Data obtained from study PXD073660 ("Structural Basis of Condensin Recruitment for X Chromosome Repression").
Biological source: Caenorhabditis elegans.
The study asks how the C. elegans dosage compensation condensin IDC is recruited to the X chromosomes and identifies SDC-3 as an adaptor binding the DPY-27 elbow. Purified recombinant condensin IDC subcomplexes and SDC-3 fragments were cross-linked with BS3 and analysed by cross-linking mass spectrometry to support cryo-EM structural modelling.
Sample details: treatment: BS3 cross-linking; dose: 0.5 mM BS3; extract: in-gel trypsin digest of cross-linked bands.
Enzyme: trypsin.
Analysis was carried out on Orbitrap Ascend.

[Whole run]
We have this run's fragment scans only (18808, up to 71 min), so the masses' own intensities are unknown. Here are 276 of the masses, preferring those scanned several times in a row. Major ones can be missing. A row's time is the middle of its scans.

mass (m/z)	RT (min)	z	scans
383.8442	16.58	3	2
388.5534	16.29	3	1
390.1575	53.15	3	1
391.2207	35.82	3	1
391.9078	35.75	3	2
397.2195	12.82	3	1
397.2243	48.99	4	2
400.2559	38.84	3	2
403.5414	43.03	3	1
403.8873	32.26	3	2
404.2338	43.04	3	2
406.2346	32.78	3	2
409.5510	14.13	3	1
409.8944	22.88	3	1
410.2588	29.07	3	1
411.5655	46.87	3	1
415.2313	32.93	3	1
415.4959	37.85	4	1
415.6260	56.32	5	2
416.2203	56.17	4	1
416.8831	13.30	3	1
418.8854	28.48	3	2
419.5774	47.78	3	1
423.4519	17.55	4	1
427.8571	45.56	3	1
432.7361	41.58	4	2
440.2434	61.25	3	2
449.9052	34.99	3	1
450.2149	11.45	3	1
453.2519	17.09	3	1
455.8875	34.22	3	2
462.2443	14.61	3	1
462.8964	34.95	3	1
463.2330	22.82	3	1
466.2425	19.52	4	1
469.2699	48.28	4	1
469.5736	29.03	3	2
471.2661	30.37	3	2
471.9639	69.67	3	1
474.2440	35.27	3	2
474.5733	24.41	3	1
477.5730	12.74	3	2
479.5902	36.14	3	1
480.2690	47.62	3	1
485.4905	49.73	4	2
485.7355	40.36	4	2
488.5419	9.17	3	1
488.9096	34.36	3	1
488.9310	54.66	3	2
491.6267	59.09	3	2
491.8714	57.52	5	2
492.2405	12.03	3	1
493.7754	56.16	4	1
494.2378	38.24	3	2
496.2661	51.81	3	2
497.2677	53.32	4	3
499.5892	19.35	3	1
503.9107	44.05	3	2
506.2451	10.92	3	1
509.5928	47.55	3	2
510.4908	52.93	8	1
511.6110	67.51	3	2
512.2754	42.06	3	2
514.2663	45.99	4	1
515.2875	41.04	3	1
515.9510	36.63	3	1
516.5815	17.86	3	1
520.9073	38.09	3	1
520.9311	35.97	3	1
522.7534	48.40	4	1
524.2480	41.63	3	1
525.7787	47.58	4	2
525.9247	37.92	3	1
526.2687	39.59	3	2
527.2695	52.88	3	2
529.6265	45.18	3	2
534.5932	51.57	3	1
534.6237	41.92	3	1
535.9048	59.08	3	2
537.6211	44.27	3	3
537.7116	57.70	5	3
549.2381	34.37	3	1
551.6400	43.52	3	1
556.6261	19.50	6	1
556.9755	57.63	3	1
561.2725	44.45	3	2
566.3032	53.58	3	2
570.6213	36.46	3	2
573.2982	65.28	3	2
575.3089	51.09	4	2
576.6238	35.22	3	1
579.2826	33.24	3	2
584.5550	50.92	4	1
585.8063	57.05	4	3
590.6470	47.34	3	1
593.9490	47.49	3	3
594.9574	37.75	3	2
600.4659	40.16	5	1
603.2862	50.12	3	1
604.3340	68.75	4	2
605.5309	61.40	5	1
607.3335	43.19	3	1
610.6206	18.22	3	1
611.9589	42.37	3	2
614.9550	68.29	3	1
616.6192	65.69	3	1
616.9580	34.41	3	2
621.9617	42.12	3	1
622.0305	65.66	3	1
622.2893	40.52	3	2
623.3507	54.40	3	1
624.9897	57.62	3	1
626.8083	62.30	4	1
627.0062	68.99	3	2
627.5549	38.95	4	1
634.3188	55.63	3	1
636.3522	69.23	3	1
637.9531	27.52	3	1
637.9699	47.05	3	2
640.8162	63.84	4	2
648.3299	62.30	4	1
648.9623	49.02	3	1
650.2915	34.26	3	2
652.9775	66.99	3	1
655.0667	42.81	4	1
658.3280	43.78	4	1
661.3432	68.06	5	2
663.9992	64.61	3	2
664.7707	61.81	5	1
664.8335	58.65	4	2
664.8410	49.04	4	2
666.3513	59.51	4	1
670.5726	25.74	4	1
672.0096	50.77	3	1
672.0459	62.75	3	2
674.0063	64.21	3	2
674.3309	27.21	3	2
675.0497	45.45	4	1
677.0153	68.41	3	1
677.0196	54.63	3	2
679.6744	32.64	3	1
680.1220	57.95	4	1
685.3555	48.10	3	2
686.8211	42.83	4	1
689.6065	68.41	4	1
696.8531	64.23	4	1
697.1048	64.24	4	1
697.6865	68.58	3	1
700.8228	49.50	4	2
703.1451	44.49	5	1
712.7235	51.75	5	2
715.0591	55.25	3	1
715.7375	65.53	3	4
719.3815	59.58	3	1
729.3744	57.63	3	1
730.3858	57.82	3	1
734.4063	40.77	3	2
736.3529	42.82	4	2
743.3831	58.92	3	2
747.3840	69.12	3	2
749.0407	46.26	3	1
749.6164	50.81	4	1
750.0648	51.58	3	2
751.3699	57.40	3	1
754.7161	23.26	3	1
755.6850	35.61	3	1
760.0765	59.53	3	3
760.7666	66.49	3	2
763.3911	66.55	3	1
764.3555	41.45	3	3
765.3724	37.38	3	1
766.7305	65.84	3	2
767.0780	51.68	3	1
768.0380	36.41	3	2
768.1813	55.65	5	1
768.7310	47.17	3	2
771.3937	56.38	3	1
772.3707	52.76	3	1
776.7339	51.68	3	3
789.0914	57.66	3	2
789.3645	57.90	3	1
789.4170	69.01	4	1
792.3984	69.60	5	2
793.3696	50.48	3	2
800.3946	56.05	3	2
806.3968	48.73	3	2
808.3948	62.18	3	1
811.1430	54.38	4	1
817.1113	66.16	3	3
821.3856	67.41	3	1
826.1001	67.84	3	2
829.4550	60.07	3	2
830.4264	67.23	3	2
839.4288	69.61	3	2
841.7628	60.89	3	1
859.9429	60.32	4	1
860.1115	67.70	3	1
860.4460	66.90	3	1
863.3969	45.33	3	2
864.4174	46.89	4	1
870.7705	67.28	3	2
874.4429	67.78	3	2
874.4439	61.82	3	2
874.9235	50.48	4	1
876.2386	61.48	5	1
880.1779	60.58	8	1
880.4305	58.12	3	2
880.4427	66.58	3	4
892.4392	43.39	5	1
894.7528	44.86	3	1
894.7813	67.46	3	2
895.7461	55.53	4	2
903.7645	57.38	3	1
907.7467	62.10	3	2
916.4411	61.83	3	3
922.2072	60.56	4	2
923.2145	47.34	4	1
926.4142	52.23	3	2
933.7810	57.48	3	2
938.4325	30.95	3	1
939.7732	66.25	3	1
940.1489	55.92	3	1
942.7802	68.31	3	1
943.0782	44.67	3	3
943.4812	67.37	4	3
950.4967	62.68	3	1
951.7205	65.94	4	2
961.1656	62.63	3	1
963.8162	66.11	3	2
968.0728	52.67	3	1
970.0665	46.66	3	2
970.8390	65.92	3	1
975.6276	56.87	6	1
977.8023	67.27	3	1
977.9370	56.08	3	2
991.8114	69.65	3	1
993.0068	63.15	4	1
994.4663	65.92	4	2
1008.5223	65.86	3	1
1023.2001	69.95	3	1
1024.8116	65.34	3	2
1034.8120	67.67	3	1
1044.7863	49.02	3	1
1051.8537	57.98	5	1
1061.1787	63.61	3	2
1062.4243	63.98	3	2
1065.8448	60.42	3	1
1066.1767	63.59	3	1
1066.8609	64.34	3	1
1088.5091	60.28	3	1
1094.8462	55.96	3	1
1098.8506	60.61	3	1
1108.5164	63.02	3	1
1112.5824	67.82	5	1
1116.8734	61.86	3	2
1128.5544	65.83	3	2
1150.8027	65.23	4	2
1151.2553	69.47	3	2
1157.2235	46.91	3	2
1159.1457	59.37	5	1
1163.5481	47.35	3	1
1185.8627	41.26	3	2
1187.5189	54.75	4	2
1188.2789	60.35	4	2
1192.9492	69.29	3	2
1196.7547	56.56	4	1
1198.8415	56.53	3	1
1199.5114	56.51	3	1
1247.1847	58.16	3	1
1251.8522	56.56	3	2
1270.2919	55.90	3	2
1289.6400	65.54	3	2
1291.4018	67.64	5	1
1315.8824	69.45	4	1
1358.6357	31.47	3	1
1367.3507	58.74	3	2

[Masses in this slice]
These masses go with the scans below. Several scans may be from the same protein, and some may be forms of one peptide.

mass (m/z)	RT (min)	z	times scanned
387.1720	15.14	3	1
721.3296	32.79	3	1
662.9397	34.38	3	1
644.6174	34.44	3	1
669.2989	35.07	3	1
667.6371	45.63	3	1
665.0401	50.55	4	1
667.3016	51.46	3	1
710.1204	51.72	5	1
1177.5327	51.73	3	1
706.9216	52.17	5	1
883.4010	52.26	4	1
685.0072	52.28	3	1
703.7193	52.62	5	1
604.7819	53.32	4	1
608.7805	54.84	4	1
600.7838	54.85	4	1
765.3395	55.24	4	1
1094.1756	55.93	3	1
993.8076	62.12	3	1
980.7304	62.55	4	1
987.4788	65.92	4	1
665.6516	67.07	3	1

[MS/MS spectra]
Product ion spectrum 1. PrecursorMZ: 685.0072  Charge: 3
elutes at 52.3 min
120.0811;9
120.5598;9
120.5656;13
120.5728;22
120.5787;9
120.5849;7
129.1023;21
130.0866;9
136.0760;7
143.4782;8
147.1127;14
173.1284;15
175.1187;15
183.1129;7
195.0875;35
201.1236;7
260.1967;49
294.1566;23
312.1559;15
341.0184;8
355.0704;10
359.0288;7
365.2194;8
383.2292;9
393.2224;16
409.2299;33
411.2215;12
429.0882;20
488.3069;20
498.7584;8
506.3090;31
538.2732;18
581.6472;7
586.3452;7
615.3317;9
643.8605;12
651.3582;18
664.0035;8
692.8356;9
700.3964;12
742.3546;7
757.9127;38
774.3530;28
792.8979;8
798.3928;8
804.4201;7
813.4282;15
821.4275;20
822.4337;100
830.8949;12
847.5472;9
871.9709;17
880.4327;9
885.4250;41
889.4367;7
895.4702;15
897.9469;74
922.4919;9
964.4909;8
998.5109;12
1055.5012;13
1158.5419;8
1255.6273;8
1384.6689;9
Match: GHVVLPYEC[Carbamidomethyl]ISM[Oxidation]IEPHR
Confidence: almost certain, 99%
Source protein: Chromosome condensation protein dpy-27 (dpy-27, P48996)
Assignments: y1 175.12, y3 409.23, y4 538.27, y5 651.36, y6 798.39, y7 885.43, y8 998.51, y9 1158.54, y12 2+ 774.35, y13 2+ 830.89, y14 2+ 880.43, b2 195.09, b3 294.16, b4 393.22, b5 506.31, b8 895.47, b9 1055.50, y7-CH4SO 821.43, y12-CH4SO 2+ 742.35, imm(Y) 136.08

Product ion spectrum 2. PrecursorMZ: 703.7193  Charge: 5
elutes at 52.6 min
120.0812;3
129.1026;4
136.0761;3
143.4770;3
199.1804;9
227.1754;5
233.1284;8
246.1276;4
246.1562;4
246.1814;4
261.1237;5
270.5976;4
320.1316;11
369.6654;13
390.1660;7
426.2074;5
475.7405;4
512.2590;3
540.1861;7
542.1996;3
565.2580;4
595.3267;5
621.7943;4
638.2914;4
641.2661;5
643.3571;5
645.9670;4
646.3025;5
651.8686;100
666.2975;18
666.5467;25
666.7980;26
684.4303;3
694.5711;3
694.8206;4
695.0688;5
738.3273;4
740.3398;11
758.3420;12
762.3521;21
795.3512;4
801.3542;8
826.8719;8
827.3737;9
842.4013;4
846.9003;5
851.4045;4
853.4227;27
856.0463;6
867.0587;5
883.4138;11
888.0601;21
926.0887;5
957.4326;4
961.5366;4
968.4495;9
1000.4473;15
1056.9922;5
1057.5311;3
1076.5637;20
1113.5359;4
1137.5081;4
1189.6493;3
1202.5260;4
Match: MTDGHVVLPYEC[Carbamidomethyl]ISM[Oxidation]IEPHREAYEEHEAR
Confidence: almost certain, 99%
Source protein: Chromosome condensation protein dpy-27 (dpy-27, P48996)
Assignments: y2 246.16, y4 512.26, y12 2+ 762.35, y13 2+ 826.87, y14 2+ 883.41, y15 3+ 638.29, y16 2+ 1000.45, y17 2+ 1056.99, y19 3+ 801.35, y21 3+ 888.06, b5 542.20, b6 641.27, b7 740.34, b8 853.42, b9 2+ 475.74, b10 1113.54, b11 2+ 621.79, y16-CH4SO 2+ 968.45, a3 320.13, internal PYE 390.17, imm(Y) 136.08, y13 2+ isotope 827.37

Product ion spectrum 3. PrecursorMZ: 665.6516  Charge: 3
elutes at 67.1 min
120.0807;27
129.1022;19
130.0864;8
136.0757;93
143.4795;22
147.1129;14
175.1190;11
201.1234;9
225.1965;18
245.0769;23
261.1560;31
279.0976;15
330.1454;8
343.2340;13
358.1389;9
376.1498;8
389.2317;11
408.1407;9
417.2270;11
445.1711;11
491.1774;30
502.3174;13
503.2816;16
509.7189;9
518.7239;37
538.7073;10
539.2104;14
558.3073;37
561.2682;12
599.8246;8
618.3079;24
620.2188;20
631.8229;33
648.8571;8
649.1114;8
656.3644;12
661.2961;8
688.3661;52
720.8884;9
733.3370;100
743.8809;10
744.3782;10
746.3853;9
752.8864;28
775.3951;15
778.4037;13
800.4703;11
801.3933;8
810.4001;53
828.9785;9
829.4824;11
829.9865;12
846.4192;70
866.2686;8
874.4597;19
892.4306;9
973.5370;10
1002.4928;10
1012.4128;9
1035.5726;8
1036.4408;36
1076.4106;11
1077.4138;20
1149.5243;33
Match: [Gln->pyro-Glu]-QTYDELM[Oxidation]RIIDDLENK
Confidence: almost certain, 99%
Source protein: Chromosome condensation protein dpy-27 (dpy-27, P48996)
Assignments: y1 147.11, y2 261.16, y4 503.28, y5 618.31, y6 733.34, y7 846.42, y9 2+ 558.31, y10 2+ 631.82, y11 2+ 688.37, y12 2+ 752.89, y13 2+ 810.40, b3 376.15, b4 491.18, b5 620.22, b8 1036.44, b8 2+ 518.72, b9 1149.52, y1-H2O 129.10, y1-NH3 130.09, y10-CH4SO 2+ 599.82, y11-CH4SO 2+ 656.36, y12-CH4SO 2+ 720.89, y12-H2O 2+ 743.88, y12-NH3 2+ 744.38, y13-CH4SO 2+ 778.40, y13-H2O 2+ 801.39, b3-H2O 358.14, b8-H2O 2+ 509.72, internal DE 245.08, internal YD 279.10, internal YDE 408.14, internal LM[Oxidation]R 417.23, imm(Y) 136.08

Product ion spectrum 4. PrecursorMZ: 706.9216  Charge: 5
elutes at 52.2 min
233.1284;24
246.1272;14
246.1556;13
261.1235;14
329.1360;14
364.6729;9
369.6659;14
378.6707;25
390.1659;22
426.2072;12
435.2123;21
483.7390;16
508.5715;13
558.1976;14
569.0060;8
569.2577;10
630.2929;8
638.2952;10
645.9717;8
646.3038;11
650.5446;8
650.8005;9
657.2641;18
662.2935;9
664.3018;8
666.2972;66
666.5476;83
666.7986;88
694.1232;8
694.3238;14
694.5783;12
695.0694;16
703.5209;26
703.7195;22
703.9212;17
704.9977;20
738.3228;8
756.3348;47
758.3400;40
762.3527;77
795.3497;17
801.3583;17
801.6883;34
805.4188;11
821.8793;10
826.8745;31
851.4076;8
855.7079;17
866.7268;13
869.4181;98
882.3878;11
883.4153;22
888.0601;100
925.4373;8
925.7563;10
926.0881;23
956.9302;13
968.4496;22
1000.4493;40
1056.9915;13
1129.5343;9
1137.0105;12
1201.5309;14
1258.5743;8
Relative to scan 2, this peptide measures about 16.01 Da heavier. The peaks in common include scan 2's y12 2+, y13 2+, y14 2+, y15 3+, y16 2+, y17 2+, y19 3+ and y21 3+. Shifted by that mass, divided by the ion's charge: that scan's b5 to 558.20, b6 to 657.26, b7 to 756.33, b8 to 869.42, b9 2+ to 483.74.
Match: M[Oxidation]TDGHVVLPYEC[Carbamidomethyl]ISM[Oxidation]IEPHREAYEEHEAR
Confidence: almost certain, 98%
Source protein: Chromosome condensation protein dpy-27 (dpy-27, P48996)
Assignments: y2 246.16, y12 2+ 762.35, y12 3+ 508.57, y13 2+ 826.87, y14 2+ 883.42, y15 2+ 956.93, y15 3+ 638.30, y16 2+ 1000.45, y17 2+ 1056.99, y17 3+ 705.00, y18 2+ 1137.01, y18 3+ 758.34, y19 2+ 1201.53, y19 3+ 801.36, y20 3+ 855.71, y21 3+ 888.06, y22 3+ 925.76, b5 558.20, b6 657.26, b6 2+ 329.14, b7 756.33, b7 2+ 378.67, b8 869.42, b8 2+ 435.21, b9 2+ 483.74, b10 1129.53, b11 1258.57, b22 3+ 866.73, y16-CH4SO 2+ 968.45, b7-H2O 738.32, b7-H2O 2+ 369.67, b8-CH4SO 805.42, b8-H2O 851.41, b8-H2O 2+ 426.21, p-CH4SO 5+ 694.12, p-NH3 5+ 703.52, internal PY-CO 233.13, internal PY 261.12, internal PYE 390.17, p-CH4SO 5+ isotope 694.32, p-NH3 5+ isotope 703.72, p-NH3 5+ 2nd isotope 703.92, y19 3+ isotope 801.69, y22 3+ isotope 926.09

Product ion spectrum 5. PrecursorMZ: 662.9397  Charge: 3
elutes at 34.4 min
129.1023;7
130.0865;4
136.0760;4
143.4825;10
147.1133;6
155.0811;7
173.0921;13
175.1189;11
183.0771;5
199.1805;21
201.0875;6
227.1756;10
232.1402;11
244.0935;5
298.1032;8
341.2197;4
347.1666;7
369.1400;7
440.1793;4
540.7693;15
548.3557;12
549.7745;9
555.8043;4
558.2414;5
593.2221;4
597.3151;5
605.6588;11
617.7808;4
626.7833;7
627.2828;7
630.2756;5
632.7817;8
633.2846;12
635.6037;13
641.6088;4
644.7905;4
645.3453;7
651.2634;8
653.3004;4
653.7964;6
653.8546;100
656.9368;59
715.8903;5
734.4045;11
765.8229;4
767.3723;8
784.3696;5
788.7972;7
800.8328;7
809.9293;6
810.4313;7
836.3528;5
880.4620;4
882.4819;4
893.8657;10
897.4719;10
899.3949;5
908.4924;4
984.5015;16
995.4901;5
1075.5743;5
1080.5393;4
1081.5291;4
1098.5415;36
Match: EADAAYQTTVDNYNM[Oxidation]VK with a calcium ion in place of two protons (+37.947 Da); the site is not settled
Confidence: about even, 40%
Alternatives: another sequence or form [about even, 60%]
Source protein: Chromosome condensation protein dpy-27 (dpy-27, P48996), if the peptide is right
Assignments: y1 147.11, y6 784.37, y13 2+ 800.83, y14 2+ 836.35, y15 2+ 893.87, b2 201.09, y1-H2O 129.10, y1-NH3 130.09, y5-NH3 653.30, b2-H2O 183.08, b3-H2O 298.10, b4-H2O 369.14, b5-H2O 440.18, a2 173.09, p-CH4SO 3+ 641.61, p-H2O 3+ 656.94, imm(Y) 136.08

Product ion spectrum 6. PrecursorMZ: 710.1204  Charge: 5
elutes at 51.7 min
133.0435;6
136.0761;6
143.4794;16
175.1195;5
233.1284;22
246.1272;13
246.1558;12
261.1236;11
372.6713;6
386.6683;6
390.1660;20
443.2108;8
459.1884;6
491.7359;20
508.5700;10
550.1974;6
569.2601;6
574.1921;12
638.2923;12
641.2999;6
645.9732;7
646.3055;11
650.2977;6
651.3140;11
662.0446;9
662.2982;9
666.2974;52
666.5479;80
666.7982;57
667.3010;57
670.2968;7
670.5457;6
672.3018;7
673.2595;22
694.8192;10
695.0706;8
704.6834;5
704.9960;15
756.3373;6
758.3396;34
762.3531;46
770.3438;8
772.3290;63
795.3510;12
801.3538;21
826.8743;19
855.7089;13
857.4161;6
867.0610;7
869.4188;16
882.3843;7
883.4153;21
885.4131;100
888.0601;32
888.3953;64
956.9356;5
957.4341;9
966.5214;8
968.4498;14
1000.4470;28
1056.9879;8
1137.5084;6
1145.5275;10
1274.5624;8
Relative to scan 4, the neutral mass is about 15.99 Da heavier. Shared peaks include that scan's y15 3+, y16 2+, y17 2+, y17 3+, y18 3+, y19 3+, y20 3+ and y21 3+. Moved by the same mass, divided by the ion's charge: scan 4's b5 to 574.19, b6 to 673.26, b7 to 772.33, b7 2+ to 386.67, b8 to 885.41.
Match: M[Dioxidation]TDGHVVLPYEC[Carbamidomethyl]ISM[Oxidation]IEPHREAYEEHEAR
Confidence: highly likely, 85%
Alternatives: another sequence or form [less likely, 15%]
Source protein: Chromosome condensation protein dpy-27 (dpy-27, P48996)
Assignments: y1 175.12, y2 246.16, y5 641.30, y6 770.34, y12 2+ 762.35, y12 3+ 508.57, y13 2+ 826.87, y14 2+ 883.42, y15 2+ 956.94, y15 3+ 638.29, y16 2+ 1000.45, y16 3+ 667.30, y17 2+ 1056.99, y17 3+ 705.00, y18 3+ 758.34, y19 3+ 801.35, y20 3+ 855.71, y21 3+ 888.06, b5 574.19, b6 673.26, b7 772.33, b7 2+ 386.67, b8 885.41, b8 2+ 443.21, b9 2+ 491.74, b10 1145.53, b11 1274.56, y16-CH4SO 2+ 968.45, a8 857.42, internal PY-CO 233.13, internal PY 261.12, internal PYE 390.17, internal PYEC[Carbamidomethyl] 550.20, imm(C(cam)) 133.04, imm(Y) 136.08, y21 3+ isotope 888.40, y15 2+ isotope 957.43

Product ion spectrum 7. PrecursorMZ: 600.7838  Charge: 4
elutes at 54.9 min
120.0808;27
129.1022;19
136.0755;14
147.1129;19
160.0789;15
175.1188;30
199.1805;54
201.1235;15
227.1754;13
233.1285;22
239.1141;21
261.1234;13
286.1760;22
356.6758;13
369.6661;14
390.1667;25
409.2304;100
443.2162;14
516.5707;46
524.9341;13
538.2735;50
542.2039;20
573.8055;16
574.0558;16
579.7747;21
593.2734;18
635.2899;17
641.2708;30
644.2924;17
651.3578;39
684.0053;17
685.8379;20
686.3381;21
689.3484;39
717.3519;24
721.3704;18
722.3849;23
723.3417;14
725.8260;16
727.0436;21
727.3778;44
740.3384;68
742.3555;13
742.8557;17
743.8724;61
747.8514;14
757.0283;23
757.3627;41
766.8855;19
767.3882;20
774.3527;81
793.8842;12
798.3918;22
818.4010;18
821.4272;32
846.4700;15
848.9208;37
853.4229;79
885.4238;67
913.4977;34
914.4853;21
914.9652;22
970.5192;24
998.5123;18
Against scan 1, the neutral mass is about 347.11 Da heavier. The peaks in common include that scan's y1, y3, y4, y5, y6, y7, y8 and y12 2+. Moved by the same mass: scan 1's b2 to 542.20 (b5 here), b3 to 641.27 (b6 here), b4 to 740.34 (b7 here), b5 to 853.42 (b8 here).
Match: MTDGHVVLPYEC[Carbamidomethyl]ISM[Oxidation]IEPHR
Confidence: almost certain, 99%
Source protein: Chromosome condensation protein dpy-27 (dpy-27, P48996)
Assignments: y1 175.12, y3 409.23, y4 538.27, y5 651.36, y6 798.39, y7 885.42, y7 2+ 443.22, y8 998.51, y9 2+ 579.77, y10 2+ 644.29, y11 2+ 725.83, y12 2+ 774.35, y12 3+ 516.57, y18 3+ 723.34, y19 3+ 757.03, b5 542.20, b6 641.27, b7 740.34, b8 853.42, y4-NH3 2+ 261.12, y7-CH4SO 821.43, y10-H2O 2+ 635.29, y12-CH4SO 2+ 742.36, internal IS 201.12, internal PYE 390.17, imm(Y) 136.08, y12-CH4SO 2+ isotope 742.86, y19 3+ isotope 757.36

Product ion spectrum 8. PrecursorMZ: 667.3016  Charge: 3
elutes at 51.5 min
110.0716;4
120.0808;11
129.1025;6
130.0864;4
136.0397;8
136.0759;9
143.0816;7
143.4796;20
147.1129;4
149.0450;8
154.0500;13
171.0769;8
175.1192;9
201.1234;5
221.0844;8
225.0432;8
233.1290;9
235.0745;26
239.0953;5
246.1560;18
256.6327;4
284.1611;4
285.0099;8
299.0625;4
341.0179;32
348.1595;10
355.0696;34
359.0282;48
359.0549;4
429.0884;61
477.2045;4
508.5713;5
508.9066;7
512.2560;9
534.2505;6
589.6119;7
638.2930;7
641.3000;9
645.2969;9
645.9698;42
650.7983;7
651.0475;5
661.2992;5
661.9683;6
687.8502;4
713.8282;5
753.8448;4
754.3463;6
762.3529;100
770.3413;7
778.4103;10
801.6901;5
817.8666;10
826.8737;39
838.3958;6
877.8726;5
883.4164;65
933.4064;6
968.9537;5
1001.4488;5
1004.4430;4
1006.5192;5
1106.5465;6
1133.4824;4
Against scan 2, the neutral mass is about 1514.68 Da lighter. Recurring here: that scan's y2, y4, y12 2+, y13 2+, y14 2+ and y15 3+.
Match: SM[Oxidation]IEPHREAYEEHEAR
Confidence: almost certain, 99%
Source protein: Chromosome condensation protein dpy-27 (dpy-27, P48996)
Assignments: y1 175.12, y2 246.16, y4 512.26, y4 2+ 256.63, y5 641.30, y6 770.34, y7 933.41, y8 1004.44, y9 1133.48, y10 2+ 645.30, y11 2+ 713.83, y12 2+ 762.35, y13 2+ 826.87, y14 2+ 883.42, y15 3+ 638.29, b2 235.07, b3 348.16, b4 477.20, b9 2+ 534.25, b14 2+ 877.87, y12-NH3 2+ 753.84, y13-H2O 2+ 817.87, b2-CH4SO 171.08, b3-CH4SO 284.16, p-CH4SO 3+ 645.97, p-H2O 3+ 661.30, imm(H) 110.07, imm(Y) 136.08, y12-NH3 2+ isotope 754.35

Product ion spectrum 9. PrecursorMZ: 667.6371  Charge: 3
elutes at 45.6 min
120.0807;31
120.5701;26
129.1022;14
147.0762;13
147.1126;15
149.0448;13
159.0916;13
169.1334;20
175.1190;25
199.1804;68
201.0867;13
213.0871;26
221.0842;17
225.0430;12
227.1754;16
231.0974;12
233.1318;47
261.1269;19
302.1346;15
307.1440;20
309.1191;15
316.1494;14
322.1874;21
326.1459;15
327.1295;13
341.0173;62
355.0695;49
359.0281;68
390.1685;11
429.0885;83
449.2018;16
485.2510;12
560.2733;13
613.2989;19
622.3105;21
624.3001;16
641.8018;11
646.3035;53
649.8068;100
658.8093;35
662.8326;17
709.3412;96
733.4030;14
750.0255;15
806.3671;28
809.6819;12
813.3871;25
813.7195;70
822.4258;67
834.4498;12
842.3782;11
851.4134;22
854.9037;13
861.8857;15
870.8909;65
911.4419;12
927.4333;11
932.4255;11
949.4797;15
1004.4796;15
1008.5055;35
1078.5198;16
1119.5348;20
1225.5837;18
Match: M[Oxidation]LED[Carbamidomethyl]DVFEDTANKIC[Carbamidomethyl]K
Confidence: less likely, 35%
Alternatives: M[Oxidation]LEDD[Carbamidomethyl]VFEDTANKIC[Carbamidomethyl]K [less likely, 35%]; another sequence or form [less likely, 30%]
Localization is not certain.
Source protein: Chromosome condensation protein dpy-27 (dpy-27, P48996), if the peptide is right
Assignments for the first candidate: y1 147.11, y2 307.14, y6 733.40, y7 834.45, y8 949.48, y9 1078.52, y10 1225.58, y10 2+ 613.30, y11 2+ 662.83, y13 2+ 806.37, y14 2+ 870.89, y15 2+ 927.43, b2 261.13, b3 390.17, y1-H2O 129.10, y14-H2O 2+ 861.89, a2 233.13, p-CH4SO 3+ 646.30, imm(F) 120.08

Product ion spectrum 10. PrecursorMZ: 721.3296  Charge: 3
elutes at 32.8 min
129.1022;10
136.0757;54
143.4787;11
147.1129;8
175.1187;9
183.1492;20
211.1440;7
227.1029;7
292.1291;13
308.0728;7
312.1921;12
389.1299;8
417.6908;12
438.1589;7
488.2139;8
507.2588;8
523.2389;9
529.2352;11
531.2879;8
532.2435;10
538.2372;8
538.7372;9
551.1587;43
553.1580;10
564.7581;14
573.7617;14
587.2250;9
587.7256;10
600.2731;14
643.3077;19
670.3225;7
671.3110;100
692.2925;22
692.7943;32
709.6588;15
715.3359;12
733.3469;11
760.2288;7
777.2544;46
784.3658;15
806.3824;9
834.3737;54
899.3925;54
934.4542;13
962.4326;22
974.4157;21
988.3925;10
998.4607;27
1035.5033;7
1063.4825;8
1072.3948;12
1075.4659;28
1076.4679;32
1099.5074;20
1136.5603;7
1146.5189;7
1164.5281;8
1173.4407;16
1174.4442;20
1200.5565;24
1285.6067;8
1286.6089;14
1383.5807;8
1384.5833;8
Match: READ[Carbamidomethyl]AAYQTTVDNYNM[Oxidation]VK
Confidence: less likely, 25%
Alternatives: RE[Carbamidomethyl]ADAAYQTTVDNYNM[Oxidation]VK [less likely, 25%]; [Carbamidomethyl]-READAAYQTTVDNYNM[Oxidation]VK [less likely, 15%]; another sequence or form [less likely, 35%]
Localization is not certain.
Source protein: Chromosome condensation protein dpy-27 (dpy-27, P48996), if the peptide is right
Assignments for the first candidate: y1 147.11, y4 507.26, y5 670.32, y6 784.37, y7 899.39, y8 998.46, y9 1099.51, y10 1200.56, b4 529.24, b5 600.27, b6 671.31, b7 834.37, b7 2+ 417.69, b8 962.43, b9 1063.48, b9 2+ 532.24, b10 1164.53, y1-H2O 129.10, y9-CH4SO 1035.50, y10-CH4SO 1136.56, b5-NH3 2+ 292.13, b9-H2O 2+ 523.24, b10-H2O 1146.52, b10-H2O 2+ 573.76, a7 806.38, imm(Y) 136.08

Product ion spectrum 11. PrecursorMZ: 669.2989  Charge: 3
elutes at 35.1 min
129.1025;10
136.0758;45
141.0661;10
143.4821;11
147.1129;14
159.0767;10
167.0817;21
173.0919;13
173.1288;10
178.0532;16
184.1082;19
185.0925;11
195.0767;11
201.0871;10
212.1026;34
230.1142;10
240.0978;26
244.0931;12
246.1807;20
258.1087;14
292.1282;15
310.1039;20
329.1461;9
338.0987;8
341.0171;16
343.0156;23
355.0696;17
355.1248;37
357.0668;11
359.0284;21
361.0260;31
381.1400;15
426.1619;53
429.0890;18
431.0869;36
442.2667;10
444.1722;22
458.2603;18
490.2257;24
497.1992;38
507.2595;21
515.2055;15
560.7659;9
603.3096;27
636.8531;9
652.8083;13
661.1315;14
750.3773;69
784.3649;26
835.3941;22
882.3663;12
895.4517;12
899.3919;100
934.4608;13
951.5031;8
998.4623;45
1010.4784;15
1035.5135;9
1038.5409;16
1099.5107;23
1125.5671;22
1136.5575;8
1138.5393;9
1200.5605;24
Match: E[Carbamidomethyl]ADAAYQTTVDNYNM[Oxidation]VK
Confidence: about even, 50%
Alternatives: [Carbamidomethyl]-EADAAYQTTVDNYNM[Oxidation]VK [less likely, 10%]; EAD[Carbamidomethyl]AAYQTTVDNYNM[Oxidation]VK [less likely, 10%]; another sequence or form [less likely, 30%]
Localization is not certain.
Source protein: Chromosome condensation protein dpy-27 (dpy-27, P48996), if the peptide is right
Assignments for the first candidate: y1 147.11, y2 246.18, y4 507.26, y6 784.36, y7 899.39, y8 998.46, y9 1099.51, y10 1200.56, b2 258.11, b4 444.17, b5 515.21, y1-H2O 129.10, y7-CH4SO 835.39, y7-NH3 882.37, y8-CH4SO 934.46, y9-CH4SO 1035.51, y10-CH4SO 1136.56, b2-H2O 240.10, b3-H2O 355.12, b4-H2O 426.16, b5-H2O 497.20, a1 159.08, a2 230.11, internal YQ 292.13, internal VDN 329.15, imm(Y) 136.08

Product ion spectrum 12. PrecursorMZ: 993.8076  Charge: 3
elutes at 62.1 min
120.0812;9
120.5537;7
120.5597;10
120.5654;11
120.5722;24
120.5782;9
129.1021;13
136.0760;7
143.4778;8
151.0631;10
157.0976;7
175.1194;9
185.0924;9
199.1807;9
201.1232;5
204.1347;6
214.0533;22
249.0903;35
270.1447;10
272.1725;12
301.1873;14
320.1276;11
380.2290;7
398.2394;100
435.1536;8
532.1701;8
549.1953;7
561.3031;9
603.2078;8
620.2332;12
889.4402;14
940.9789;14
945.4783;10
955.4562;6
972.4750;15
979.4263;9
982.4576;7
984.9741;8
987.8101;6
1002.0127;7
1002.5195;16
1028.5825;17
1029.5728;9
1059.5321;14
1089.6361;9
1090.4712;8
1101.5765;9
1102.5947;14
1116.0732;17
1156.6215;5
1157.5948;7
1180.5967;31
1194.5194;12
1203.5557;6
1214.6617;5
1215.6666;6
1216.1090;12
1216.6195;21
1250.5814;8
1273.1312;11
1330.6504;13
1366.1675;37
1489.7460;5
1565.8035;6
Match: TM[Oxidation]ADNAELDIIESAWM[Oxidation]QPEKLYPPGK
Confidence: almost certain, 99%
Source protein: Chromosome condensation protein dpy-27 (dpy-27, P48996)
Assignments: y2 204.13, y3 301.19, y4 398.24, y5 561.30, y9 1028.58, y12 1489.75, y16 2+ 945.48, y17 2+ 1002.01, y18 2+ 1059.53, y19 2+ 1116.07, y20 2+ 1180.60, y21 2+ 1216.11, y22 2+ 1273.13, y23 2+ 1330.65, y24 2+ 1366.17, b2 249.09, b3 320.13, b4 435.15, b5 549.20, b6 620.23, b10 1090.47, b11 1203.56, y1-H2O 129.10, y4-H2O 380.23, b2-CH4SO 185.09, b5-NH3 532.17, b6-NH3 603.21, p-CH4SO 3+ 972.48, p-H2O 3+ 987.81, imm(Y) 136.08, y17 2+ isotope 1002.52, y21 2+ isotope 1216.62

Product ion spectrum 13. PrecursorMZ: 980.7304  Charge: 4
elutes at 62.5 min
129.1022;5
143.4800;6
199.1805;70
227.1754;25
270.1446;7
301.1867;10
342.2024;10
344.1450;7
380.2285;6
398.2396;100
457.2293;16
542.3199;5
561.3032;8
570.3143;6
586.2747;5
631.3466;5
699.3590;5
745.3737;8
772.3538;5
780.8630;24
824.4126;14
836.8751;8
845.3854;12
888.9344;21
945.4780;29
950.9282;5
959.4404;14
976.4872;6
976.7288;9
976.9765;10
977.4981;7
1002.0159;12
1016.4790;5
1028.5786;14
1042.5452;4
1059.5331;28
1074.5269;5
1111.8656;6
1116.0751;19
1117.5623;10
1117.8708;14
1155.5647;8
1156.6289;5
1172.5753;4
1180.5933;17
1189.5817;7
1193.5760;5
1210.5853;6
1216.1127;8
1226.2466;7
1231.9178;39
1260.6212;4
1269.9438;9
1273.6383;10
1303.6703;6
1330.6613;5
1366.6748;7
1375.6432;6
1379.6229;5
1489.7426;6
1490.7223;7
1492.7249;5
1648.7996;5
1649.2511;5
Against scan 12, the neutral mass is about 940.49 Da heavier. The peaks in common include scan 12's y12, y16 2+, y17 2+, y18 2+, y19 2+, y20 2+, y21 2+ and y23 2+. Shifted by that mass: scan 12's b2 to 1189.58 (b10 here), b3 to 1260.62 (b11 here), b4 to 1375.64 (b12 here).
Match: IIDDLENKTM[Oxidation]ADNAELDIIESAWM[Oxidation]QPEKLYPPGK
Confidence: almost certain, 99%
Source protein: Chromosome condensation protein dpy-27 (dpy-27, P48996)
Assignments: y3 301.19, y4 398.24, y5 561.30, y9 1028.58, y10 1156.63, y11 1303.67, y12 1489.74, y12 2+ 745.37, y14 2+ 824.41, y15 2+ 888.93, y16 2+ 945.48, y17 2+ 1002.02, y18 2+ 1059.53, y19 2+ 1116.08, y20 2+ 1180.59, y21 2+ 1216.11, y23 2+ 1330.66, y28 3+ 1074.53, y31 3+ 1193.58, y32 3+ 1231.92, b2 227.18, b3 342.20, b4 457.23, b5 570.31, b6 699.36, b9 1042.55, b10 1189.58, b11 1260.62, b12 1375.64, b14 2+ 780.86, b15 2+ 845.39, b17 2+ 959.44, y1-H2O 129.10, y4-H2O 380.23, b14-NH3 2+ 772.35, b15-NH3 2+ 836.88, b17-NH3 2+ 950.93, a2 199.18, a5 542.32, internal IDD 344.15, internal PEKLY 631.35

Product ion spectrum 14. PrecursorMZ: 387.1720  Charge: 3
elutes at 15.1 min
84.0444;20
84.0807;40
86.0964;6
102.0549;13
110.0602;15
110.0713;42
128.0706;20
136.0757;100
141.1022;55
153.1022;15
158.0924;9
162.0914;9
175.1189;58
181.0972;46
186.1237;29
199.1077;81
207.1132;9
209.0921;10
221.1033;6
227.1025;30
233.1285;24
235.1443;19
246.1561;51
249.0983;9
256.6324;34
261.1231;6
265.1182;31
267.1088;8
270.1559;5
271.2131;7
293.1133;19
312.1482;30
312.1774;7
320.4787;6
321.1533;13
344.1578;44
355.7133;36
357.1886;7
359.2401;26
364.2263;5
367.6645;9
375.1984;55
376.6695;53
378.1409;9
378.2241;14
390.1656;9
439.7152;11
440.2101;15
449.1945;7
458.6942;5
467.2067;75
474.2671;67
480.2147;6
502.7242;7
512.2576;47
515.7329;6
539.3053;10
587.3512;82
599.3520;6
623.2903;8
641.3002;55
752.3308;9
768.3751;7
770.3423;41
Against scan 8, the neutral mass is about 840.39 Da lighter. The peaks in common include that scan's y1, y2, y4, y4 2+, y5 and y6.
Match: [Delta:H(2)C(2)]-EAYEEHEAR
Confidence: highly likely, 90%
Source protein: Chromosome condensation protein dpy-27 (dpy-27, P48996)
Assignments: y1 175.12, y2 246.16, y3 375.20, y4 512.26, y4 2+ 256.63, y5 641.30, y5 2+ 321.15, y6 770.34, y7 2+ 467.21, y8 2+ 502.72, b2 227.10, b3 390.17, y1-NH3 158.09, y3-H2O 357.19, y5-H2O 623.29, y5-H2O 2+ 312.15, y6-H2O 752.33, y6-H2O 2+ 376.67, y7-NH3 2+ 458.69, b2-H2O 209.09, a1 128.07, a2 199.11, internal EH-H2O 249.10, internal YE-CO 265.12, internal EH 267.11, internal YE 293.11, imm(E-H2O) 84.04, imm(E) 102.05, imm(H) 110.07, imm(Y) 136.08

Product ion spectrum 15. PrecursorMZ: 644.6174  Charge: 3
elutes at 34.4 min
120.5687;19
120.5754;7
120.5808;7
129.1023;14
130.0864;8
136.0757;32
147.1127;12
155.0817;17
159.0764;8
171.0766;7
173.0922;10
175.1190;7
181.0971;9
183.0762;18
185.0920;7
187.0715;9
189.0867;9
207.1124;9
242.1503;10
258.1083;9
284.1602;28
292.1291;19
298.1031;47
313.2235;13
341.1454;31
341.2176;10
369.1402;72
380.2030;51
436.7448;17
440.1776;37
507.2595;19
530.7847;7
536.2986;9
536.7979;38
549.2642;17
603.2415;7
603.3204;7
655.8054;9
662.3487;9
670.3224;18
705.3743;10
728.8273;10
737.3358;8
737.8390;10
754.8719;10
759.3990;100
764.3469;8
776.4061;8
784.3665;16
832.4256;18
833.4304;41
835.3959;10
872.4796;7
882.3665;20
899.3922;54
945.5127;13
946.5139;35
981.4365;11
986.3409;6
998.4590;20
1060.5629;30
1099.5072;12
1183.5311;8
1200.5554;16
Match: not identified

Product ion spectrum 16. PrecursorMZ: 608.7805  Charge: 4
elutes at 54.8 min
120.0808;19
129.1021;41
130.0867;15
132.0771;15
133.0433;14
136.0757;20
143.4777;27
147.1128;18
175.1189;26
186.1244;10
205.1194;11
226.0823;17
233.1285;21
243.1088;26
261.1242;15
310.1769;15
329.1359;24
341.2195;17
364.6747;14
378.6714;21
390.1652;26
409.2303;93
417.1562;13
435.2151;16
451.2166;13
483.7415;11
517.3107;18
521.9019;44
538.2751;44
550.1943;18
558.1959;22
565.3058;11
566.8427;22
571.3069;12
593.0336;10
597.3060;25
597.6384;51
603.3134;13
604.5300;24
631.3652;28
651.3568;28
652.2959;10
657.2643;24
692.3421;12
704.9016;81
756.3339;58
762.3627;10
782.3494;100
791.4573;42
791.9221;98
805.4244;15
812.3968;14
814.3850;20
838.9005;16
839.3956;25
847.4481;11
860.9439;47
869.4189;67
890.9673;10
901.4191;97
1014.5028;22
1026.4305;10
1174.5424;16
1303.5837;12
Compared with scan 7, the neutral mass is about 31.99 Da heavier. Recurring here: that scan's y1, y3, y4 and y5.
Match: M[Oxidation]TDGHVVLPYEC[Carbamidomethyl]ISM[Dioxidation]IEPHR
Confidence: highly likely, 85%
Alternatives: another sequence or form [less likely, 15%]
Source protein: Chromosome condensation protein dpy-27 (dpy-27, P48996)
Assignments: y1 175.12, y3 409.23, y3 2+ 205.12, y4 538.28, y5 651.36, y6 814.39, y7 901.42, y7 2+ 451.22, y8 1014.50, y9 1174.54, y10 1303.58, y10 2+ 652.30, y12 2+ 782.35, y12 3+ 521.90, y13 2+ 838.90, y19 3+ 762.36, b5 558.20, b6 657.26, b6 2+ 329.14, b7 756.33, b7 2+ 378.67, b8 869.42, b8 2+ 435.22, b9 2+ 483.74, y4-NH3 2+ 261.12, b8-CH4SO 805.42, p-NH3 4+ 604.53, internal PYE 390.17, internal PYEC[Carbamidomethyl] 550.19, imm(C(cam)) 133.04, imm(Y) 136.08, y13 2+ isotope 839.40

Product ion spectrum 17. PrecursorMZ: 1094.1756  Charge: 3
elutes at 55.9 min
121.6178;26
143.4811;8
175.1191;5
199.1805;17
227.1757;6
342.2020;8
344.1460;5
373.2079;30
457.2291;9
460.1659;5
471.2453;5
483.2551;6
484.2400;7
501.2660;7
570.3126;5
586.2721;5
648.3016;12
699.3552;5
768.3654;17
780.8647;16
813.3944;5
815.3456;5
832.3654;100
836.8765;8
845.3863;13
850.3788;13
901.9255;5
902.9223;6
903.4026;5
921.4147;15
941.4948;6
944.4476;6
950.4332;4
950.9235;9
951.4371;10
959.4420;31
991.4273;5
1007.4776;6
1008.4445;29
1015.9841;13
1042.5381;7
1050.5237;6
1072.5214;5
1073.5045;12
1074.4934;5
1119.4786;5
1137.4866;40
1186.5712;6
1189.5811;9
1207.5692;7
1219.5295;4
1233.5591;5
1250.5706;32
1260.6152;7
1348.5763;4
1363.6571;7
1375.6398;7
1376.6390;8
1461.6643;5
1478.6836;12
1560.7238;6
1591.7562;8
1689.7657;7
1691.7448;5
Relative to scan 13, the neutral mass is about 639.39 Da lighter. Recurring here: scan 13's b6, b9, b10, b11, b12, b14 2+, b15 2+ and b17 2+.
Match: IIDDLENKTM[Oxidation]ADNAELDIIESAW[Dioxidation]MQPEK
Confidence: about even, 55%
Alternatives: IIDDLENKTM[Oxidation]ADNAELDIIESAWM[Dioxidation]QPEK [less likely, 35%]
Localization is not certain.
Source protein: Chromosome condensation protein dpy-27 (dpy-27, P48996)
Assignments for the first candidate: y3 373.21, y4 501.27, y6 850.38, y7 921.41, y8 1008.44, y9 1137.49, y10 1250.57, y11 1363.66, y12 1478.68, y13 1591.76, b2 227.18, b3 342.20, b4 457.23, b5 570.31, b6 699.36, b7 813.39, b8 941.49, b8 2+ 471.25, b9 1042.54, b10 1189.58, b11 1260.62, b12 1375.64, b14 1560.72, b14 2+ 780.86, b15 1689.77, b15 2+ 845.39, b16 2+ 901.93, b17 2+ 959.44, b18 2+ 1015.98, b19 2+ 1072.52, y4-H2O 483.26, y4-NH3 484.24, y6-H2O 832.37, y7-H2O 903.40, y8-NH3 991.43, y9-H2O 1119.48, y12-NH3 1461.66, y16-H2O 2+ 944.45, b15-NH3 2+ 836.88, b17-H2O 2+ 950.43, b17-NH3 2+ 950.92, b18-NH3 2+ 1007.48, b22-NH3 2+ 1207.57, a2 199.18, internal IDD 344.15, b12 isotope 1376.64

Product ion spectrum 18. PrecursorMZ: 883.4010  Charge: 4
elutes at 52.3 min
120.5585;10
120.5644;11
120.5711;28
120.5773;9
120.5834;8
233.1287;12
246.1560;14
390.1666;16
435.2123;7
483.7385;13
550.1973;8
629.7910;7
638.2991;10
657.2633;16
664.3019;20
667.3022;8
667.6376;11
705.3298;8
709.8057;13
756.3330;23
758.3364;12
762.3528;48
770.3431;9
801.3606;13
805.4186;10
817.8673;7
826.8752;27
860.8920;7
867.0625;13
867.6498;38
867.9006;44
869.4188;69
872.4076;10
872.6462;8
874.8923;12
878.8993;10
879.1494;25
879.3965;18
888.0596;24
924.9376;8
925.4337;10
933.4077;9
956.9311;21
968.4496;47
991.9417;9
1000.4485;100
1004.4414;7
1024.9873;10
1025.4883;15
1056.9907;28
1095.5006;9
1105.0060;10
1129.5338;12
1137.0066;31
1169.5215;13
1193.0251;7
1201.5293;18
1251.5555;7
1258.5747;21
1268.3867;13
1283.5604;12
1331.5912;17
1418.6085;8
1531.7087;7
Same neutral mass as scan 4, at another charge and at about the same time. Recurring here: scan 4's y15 2+, y16 2+, y17 2+, y18 2+, y18 3+, y19 2+, y19 3+ and y21 3+.
Match: M[Oxidation]TDGHVVLPYEC[Carbamidomethyl]ISM[Oxidation]IEPHREAYEEHEAR
Confidence: almost certain, 99%
Source protein: Chromosome condensation protein dpy-27 (dpy-27, P48996)
Assignments: y2 246.16, y6 770.34, y7 933.41, y8 1004.44, y12 2+ 762.35, y13 2+ 826.88, y15 2+ 956.93, y16 2+ 1000.45, y16 3+ 667.30, y17 2+ 1056.99, y18 2+ 1137.01, y18 3+ 758.34, y19 2+ 1201.53, y19 3+ 801.36, y21 2+ 1331.59, y21 3+ 888.06, b6 657.26, b7 756.33, b8 869.42, b8 2+ 435.21, b9 2+ 483.74, b10 1129.53, b11 1258.57, b11 2+ 629.79, b12 1418.61, b12 2+ 709.81, y13-H2O 2+ 817.87, y15-CH4SO 2+ 924.94, y16-CH4SO 2+ 968.45, y16-NH3 2+ 991.94, y17-CH4SO 2+ 1024.99, y18-CH4SO 2+ 1105.01, y19-CH4SO 2+ 1169.52, y19-NH3 2+ 1193.03, b8-CH4SO 805.42, p-H2O 4+ 878.90, p-NH3 4+ 879.15, internal PYE 390.17, internal PYEC[Carbamidomethyl] 550.20, y16 3+ isotope 667.64, p-NH3 4+ isotope 879.40, y15-CH4SO 2+ isotope 925.43, y17-CH4SO 2+ isotope 1025.49

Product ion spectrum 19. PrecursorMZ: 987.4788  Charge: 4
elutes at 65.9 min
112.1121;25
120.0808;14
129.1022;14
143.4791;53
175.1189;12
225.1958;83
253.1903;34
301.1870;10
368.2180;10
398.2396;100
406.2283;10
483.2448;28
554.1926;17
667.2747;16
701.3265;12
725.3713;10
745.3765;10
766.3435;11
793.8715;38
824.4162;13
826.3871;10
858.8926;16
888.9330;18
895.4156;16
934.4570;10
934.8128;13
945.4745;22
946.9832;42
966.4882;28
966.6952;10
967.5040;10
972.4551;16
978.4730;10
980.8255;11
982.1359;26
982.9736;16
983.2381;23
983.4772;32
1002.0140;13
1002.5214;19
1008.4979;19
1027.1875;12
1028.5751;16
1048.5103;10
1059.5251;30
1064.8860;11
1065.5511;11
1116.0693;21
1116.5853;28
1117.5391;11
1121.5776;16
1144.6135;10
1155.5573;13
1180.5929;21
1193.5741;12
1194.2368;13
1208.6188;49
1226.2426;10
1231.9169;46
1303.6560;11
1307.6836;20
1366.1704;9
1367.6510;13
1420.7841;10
Match: IIDDLENK[Carbamyl]TMADNAELDIIESAWM[Oxidation]QPEKLYPPGK
Confidence: less likely, 30%
Alternatives: another sequence or form [more likely than not, 70%]
Source protein: Chromosome condensation protein dpy-27 (dpy-27, P48996), if the peptide is right
Assignments: y3 301.19, y4 398.24, y9 1028.58, y11 1303.66, y12 2+ 745.38, y14 2+ 824.42, y15 2+ 888.93, y16 2+ 945.47, y17 2+ 1002.01, y18 2+ 1059.53, y19 2+ 1116.07, y20 2+ 1180.59, y24 2+ 1366.17, b15 2+ 858.89, y1-H2O 129.10, b8-H2O 966.49, p-H2O 4+ 982.97, p-NH3 4+ 983.24, y17 2+ isotope 1002.52

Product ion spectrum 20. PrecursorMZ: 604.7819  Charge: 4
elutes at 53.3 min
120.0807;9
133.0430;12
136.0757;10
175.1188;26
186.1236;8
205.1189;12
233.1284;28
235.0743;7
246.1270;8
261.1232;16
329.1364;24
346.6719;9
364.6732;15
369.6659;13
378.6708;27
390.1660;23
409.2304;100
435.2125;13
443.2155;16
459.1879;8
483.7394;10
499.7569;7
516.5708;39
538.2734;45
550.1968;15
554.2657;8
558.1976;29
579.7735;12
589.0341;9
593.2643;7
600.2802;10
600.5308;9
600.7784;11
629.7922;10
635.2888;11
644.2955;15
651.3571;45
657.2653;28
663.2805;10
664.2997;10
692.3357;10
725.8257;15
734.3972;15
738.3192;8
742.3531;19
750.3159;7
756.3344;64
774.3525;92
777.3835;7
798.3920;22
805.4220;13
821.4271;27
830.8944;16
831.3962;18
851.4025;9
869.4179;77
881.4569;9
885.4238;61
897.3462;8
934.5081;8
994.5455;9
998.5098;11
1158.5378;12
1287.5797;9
Against scan 7, the neutral mass is about 15.99 Da heavier. Recurring here: that scan's y7, y7 2+, y8, y9 2+, y10 2+, y11 2+, y12 2+ and y12 3+. Moved by the same mass: that scan's b5 to 558.20, b6 to 657.27, b7 to 756.33, b8 to 869.42.
Match: M[Oxidation]TDGHVVLPYEC[Carbamidomethyl]ISM[Oxidation]IEPHR
Confidence: almost certain, 99%
Source protein: Chromosome condensation protein dpy-27 (dpy-27, P48996)
Assignments: y1 175.12, y3 409.23, y3 2+ 205.12, y4 538.27, y5 651.36, y6 798.39, y7 885.42, y7 2+ 443.22, y8 998.51, y8 2+ 499.76, y9 1158.54, y9 2+ 579.77, y10 1287.58, y10 2+ 644.30, y11 2+ 725.83, y12 2+ 774.35, y12 3+ 516.57, y13 2+ 830.89, y13 3+ 554.27, b5 558.20, b6 657.27, b6 2+ 329.14, b7 756.33, b7 2+ 378.67, b8 869.42, b8 2+ 435.21, b9 2+ 483.74, b11 2+ 629.79, y6-CH4SO 734.40, y7-CH4SO 821.43, y8-CH4SO 934.51, y10-H2O 2+ 635.29, y12-CH4SO 2+ 742.35, b6-CH4SO 593.26, b7-CH4SO 692.34, b7-H2O 738.32, b7-H2O 2+ 369.67, b8-CH4SO 805.42, b8-H2O 851.40, p-H2O 4+ 600.28, p-NH3 4+ 600.53, internal PY-CO 233.13, internal SM[Oxidation] 235.07, internal PY 261.12, internal PYE 390.17, internal PYEC[Carbamidomethyl] 550.20, internal PYEC[Carbamidomethyl]I 663.28, internal PYEC[Carbamidomethyl]IS 750.32, imm(C(cam)) 133.04, imm(Y) 136.08, p-NH3 4+ isotope 600.78, y13 2+ isotope 831.40

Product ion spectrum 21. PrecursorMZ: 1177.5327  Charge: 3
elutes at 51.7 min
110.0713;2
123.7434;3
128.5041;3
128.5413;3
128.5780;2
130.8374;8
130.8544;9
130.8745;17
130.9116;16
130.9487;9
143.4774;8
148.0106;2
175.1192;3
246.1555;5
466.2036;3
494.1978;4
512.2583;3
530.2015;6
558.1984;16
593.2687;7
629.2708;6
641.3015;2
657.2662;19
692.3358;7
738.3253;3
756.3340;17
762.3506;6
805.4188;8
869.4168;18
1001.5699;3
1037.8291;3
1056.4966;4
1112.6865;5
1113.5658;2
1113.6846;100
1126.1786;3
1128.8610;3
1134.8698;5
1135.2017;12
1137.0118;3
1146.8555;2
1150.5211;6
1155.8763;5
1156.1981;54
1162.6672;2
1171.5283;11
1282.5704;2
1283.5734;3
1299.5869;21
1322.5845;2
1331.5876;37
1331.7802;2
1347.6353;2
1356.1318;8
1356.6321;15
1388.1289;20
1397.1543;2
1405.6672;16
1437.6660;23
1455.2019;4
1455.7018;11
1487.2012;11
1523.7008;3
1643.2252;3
The same neutral mass as scan 18, in a different charge state. The peaks in common include scan 18's b6, b7, b8, y2, y12 2+, y18 2+ and y21 2+.
Match: M[Oxidation]TDGHVVLPYEC[Carbamidomethyl]ISM[Oxidation]IEPHREAYEEHEAR
Confidence: highly likely, 90%
Source protein: Chromosome condensation protein dpy-27 (dpy-27, P48996)
Assignments: y1 175.12, y2 246.16, y4 512.26, y5 641.30, y12 1523.70, y12 2+ 762.35, y18 2+ 1137.01, y21 2+ 1331.59, y22 2+ 1388.13, y23 2+ 1437.67, y24 2+ 1487.20, y26 3+ 1056.50, b5 558.20, b6 657.27, b7 756.33, b8 869.42, b22 2+ 1299.59, b27 2+ 1643.23, y21-H2O 2+ 1322.58, y22-CH4SO 2+ 1356.13, y23-CH4SO 2+ 1405.67, y24-CH4SO 2+ 1455.20, b5-CH4SO 494.20, b6-CH4SO 593.27, b7-CH4SO 692.34, b7-H2O 738.33, b8-CH4SO 805.42, a5 530.20, a6 629.27, p-CH4SO 3+ 1156.20, p-H2O 3+ 1171.53, imm(H) 110.07, y22-CH4SO 2+ isotope 1356.63, y24-CH4SO 2+ isotope 1455.70

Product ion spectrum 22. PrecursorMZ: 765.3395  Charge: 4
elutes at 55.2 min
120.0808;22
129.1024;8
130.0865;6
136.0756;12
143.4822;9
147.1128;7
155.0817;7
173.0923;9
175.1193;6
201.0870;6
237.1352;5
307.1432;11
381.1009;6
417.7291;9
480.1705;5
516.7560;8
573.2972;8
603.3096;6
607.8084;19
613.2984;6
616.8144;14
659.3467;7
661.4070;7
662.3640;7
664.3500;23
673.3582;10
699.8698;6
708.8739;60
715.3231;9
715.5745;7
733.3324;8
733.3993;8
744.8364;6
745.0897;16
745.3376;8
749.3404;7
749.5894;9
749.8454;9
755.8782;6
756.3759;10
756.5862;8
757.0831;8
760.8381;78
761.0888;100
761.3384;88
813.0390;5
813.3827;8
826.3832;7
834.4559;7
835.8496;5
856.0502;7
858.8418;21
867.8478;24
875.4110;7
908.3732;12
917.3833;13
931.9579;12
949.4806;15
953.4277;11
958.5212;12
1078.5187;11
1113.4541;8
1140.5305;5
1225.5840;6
Match: EAYEEHEARM[Oxidation]LEDDVFEDTANKIC[Carbamidomethyl]K
Confidence: almost certain, 98%
Source protein: Chromosome condensation protein dpy-27 (dpy-27, P48996)
Assignments: y1 147.11, y2 307.14, y5 662.36, y6 733.40, y7 834.46, y7 2+ 417.73, y8 949.48, y9 1078.52, y10 1225.58, y10 2+ 613.30, y20 3+ 813.04, y21 3+ 856.05, y23 3+ 953.43, y23 4+ 715.32, b2 201.09, b14 2+ 867.85, b15 2+ 917.38, y1-H2O 129.10, y1-NH3 130.09, b14-H2O 2+ 858.84, b15-H2O 2+ 908.37, a2 173.09, p-CH4SO 4+ 749.34, p-H2O 4+ 760.84, p-NH3 4+ 761.09, imm(F) 120.08, imm(Y) 136.08, y23 4+ isotope 715.57, p-CH4SO 4+ isotope 749.59, p-CH4SO 4+ 2nd isotope 749.85, p-NH3 4+ isotope 761.34

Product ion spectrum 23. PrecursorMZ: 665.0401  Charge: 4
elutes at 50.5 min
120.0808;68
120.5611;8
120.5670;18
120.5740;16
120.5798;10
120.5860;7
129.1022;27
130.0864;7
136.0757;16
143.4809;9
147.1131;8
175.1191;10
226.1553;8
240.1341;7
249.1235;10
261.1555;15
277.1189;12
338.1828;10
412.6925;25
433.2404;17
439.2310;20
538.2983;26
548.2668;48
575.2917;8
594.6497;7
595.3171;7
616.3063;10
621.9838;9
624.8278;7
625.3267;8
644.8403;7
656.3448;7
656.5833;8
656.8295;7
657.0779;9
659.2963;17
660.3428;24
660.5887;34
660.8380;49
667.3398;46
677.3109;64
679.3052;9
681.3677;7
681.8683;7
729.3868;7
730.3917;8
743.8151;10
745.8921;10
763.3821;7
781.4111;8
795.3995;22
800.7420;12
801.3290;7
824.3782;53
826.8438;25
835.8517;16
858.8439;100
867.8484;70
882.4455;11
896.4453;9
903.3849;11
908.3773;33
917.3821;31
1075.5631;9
Relative to scan 22, the neutral mass is about 401.20 Da lighter. Shared peaks include scan 22's b14 2+, b15 2+ and y1. Moved by the same mass, divided by the ion's charge: that scan's y9 to 677.31 (y6 here), y10 to 824.38 (y7 here), y10 2+ to 412.69 (y7 2+ here), y20 3+ to 679.31 (y17 3+ here).
Match: EAYEEHEARM[Oxidation]LEDDVFEDTANK
Confidence: highly likely, 90%
Source protein: Chromosome condensation protein dpy-27 (dpy-27, P48996)
Assignments: y1 147.11, y2 261.16, y4 433.24, y5 548.27, y6 677.31, y7 824.38, y7 2+ 412.69, y17 3+ 679.31, b14 2+ 867.85, b15 2+ 917.38, y1-H2O 129.10, y1-NH3 130.09, y6-H2O 659.30, b12-H2O 2+ 743.82, b13-H2O 2+ 801.33, b14-H2O 2+ 858.84, b15-H2O 2+ 908.38, internal FE-CO 249.12, internal FE 277.12, imm(F) 120.08, imm(Y) 136.08

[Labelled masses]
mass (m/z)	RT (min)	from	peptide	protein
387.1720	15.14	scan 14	[Delta:H(2)C(2)]-EAYEEHEAR	dpy-27
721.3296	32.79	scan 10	READ[Carbamidomethyl]AAYQTTVDNYNM[Oxidation]VK (only a guess)	dpy-27, if the peptide is right
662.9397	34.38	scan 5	EADAAYQTTVDNYNM[Oxidation]VK + a calcium ion in place of two protons (+37.947 Da) (site open) (only a guess)	dpy-27, if the peptide is right
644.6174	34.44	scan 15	unlabelled	-
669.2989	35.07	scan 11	E[Carbamidomethyl]ADAAYQTTVDNYNM[Oxidation]VK (only a guess)	dpy-27, if the peptide is right
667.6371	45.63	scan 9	M[Oxidation]LED[Carbamidomethyl]DVFEDTANKIC[Carbamidomethyl]K (only a guess)	dpy-27, if the peptide is right
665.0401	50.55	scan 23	EAYEEHEARM[Oxidation]LEDDVFEDTANK	dpy-27
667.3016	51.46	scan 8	SM[Oxidation]IEPHREAYEEHEAR	dpy-27
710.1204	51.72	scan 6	M[Dioxidation]TDGHVVLPYEC[Carbamidomethyl]ISM[Oxidation]IEPHREAYEEHEAR	dpy-27
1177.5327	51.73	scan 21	M[Oxidation]TDGHVVLPYEC[Carbamidomethyl]ISM[Oxidation]IEPHREAYEEHEAR	dpy-27
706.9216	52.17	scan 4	M[Oxidation]TDGHVVLPYEC[Carbamidomethyl]ISM[Oxidation]IEPHREAYEEHEAR	dpy-27
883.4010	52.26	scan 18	M[Oxidation]TDGHVVLPYEC[Carbamidomethyl]ISM[Oxidation]IEPHREAYEEHEAR	dpy-27
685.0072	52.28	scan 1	GHVVLPYEC[Carbamidomethyl]ISM[Oxidation]IEPHR	dpy-27
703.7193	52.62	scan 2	MTDGHVVLPYEC[Carbamidomethyl]ISM[Oxidation]IEPHREAYEEHEAR	dpy-27
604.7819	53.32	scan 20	M[Oxidation]TDGHVVLPYEC[Carbamidomethyl]ISM[Oxidation]IEPHR	dpy-27
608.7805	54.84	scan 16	M[Oxidation]TDGHVVLPYEC[Carbamidomethyl]ISM[Dioxidation]IEPHR	dpy-27
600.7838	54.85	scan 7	MTDGHVVLPYEC[Carbamidomethyl]ISM[Oxidation]IEPHR	dpy-27
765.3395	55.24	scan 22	EAYEEHEARM[Oxidation]LEDDVFEDTANKIC[Carbamidomethyl]K	dpy-27
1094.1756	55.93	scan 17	IIDDLENKTM[Oxidation]ADNAELDIIESAW[Dioxidation]MQPEK (site uncertain)	dpy-27
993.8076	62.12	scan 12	TM[Oxidation]ADNAELDIIESAWM[Oxidation]QPEKLYPPGK	dpy-27
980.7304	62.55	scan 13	IIDDLENKTM[Oxidation]ADNAELDIIESAWM[Oxidation]QPEKLYPPGK	dpy-27
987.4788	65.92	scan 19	IIDDLENK[Carbamyl]TMADNAELDIIESAWM[Oxidation]QPEKLYPPGK (only a guess)	dpy-27, if the peptide is right
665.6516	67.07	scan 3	[Gln->pyro-Glu]-QTYDELM[Oxidation]RIIDDLENK	dpy-27

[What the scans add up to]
- Scans 1, 2, 3, 4, 6, 7, 8, 12, 13, 14, 16, 17, 18, 20, 21, 22 and 23: 11 peptides of Chromosome condensation protein dpy-27 (dpy-27, P48996). These scans cover residues 1029-1070 and 1083-1127 of its 1469 residues. Scans 5, 9, 10, 11 and 19 may belong here too.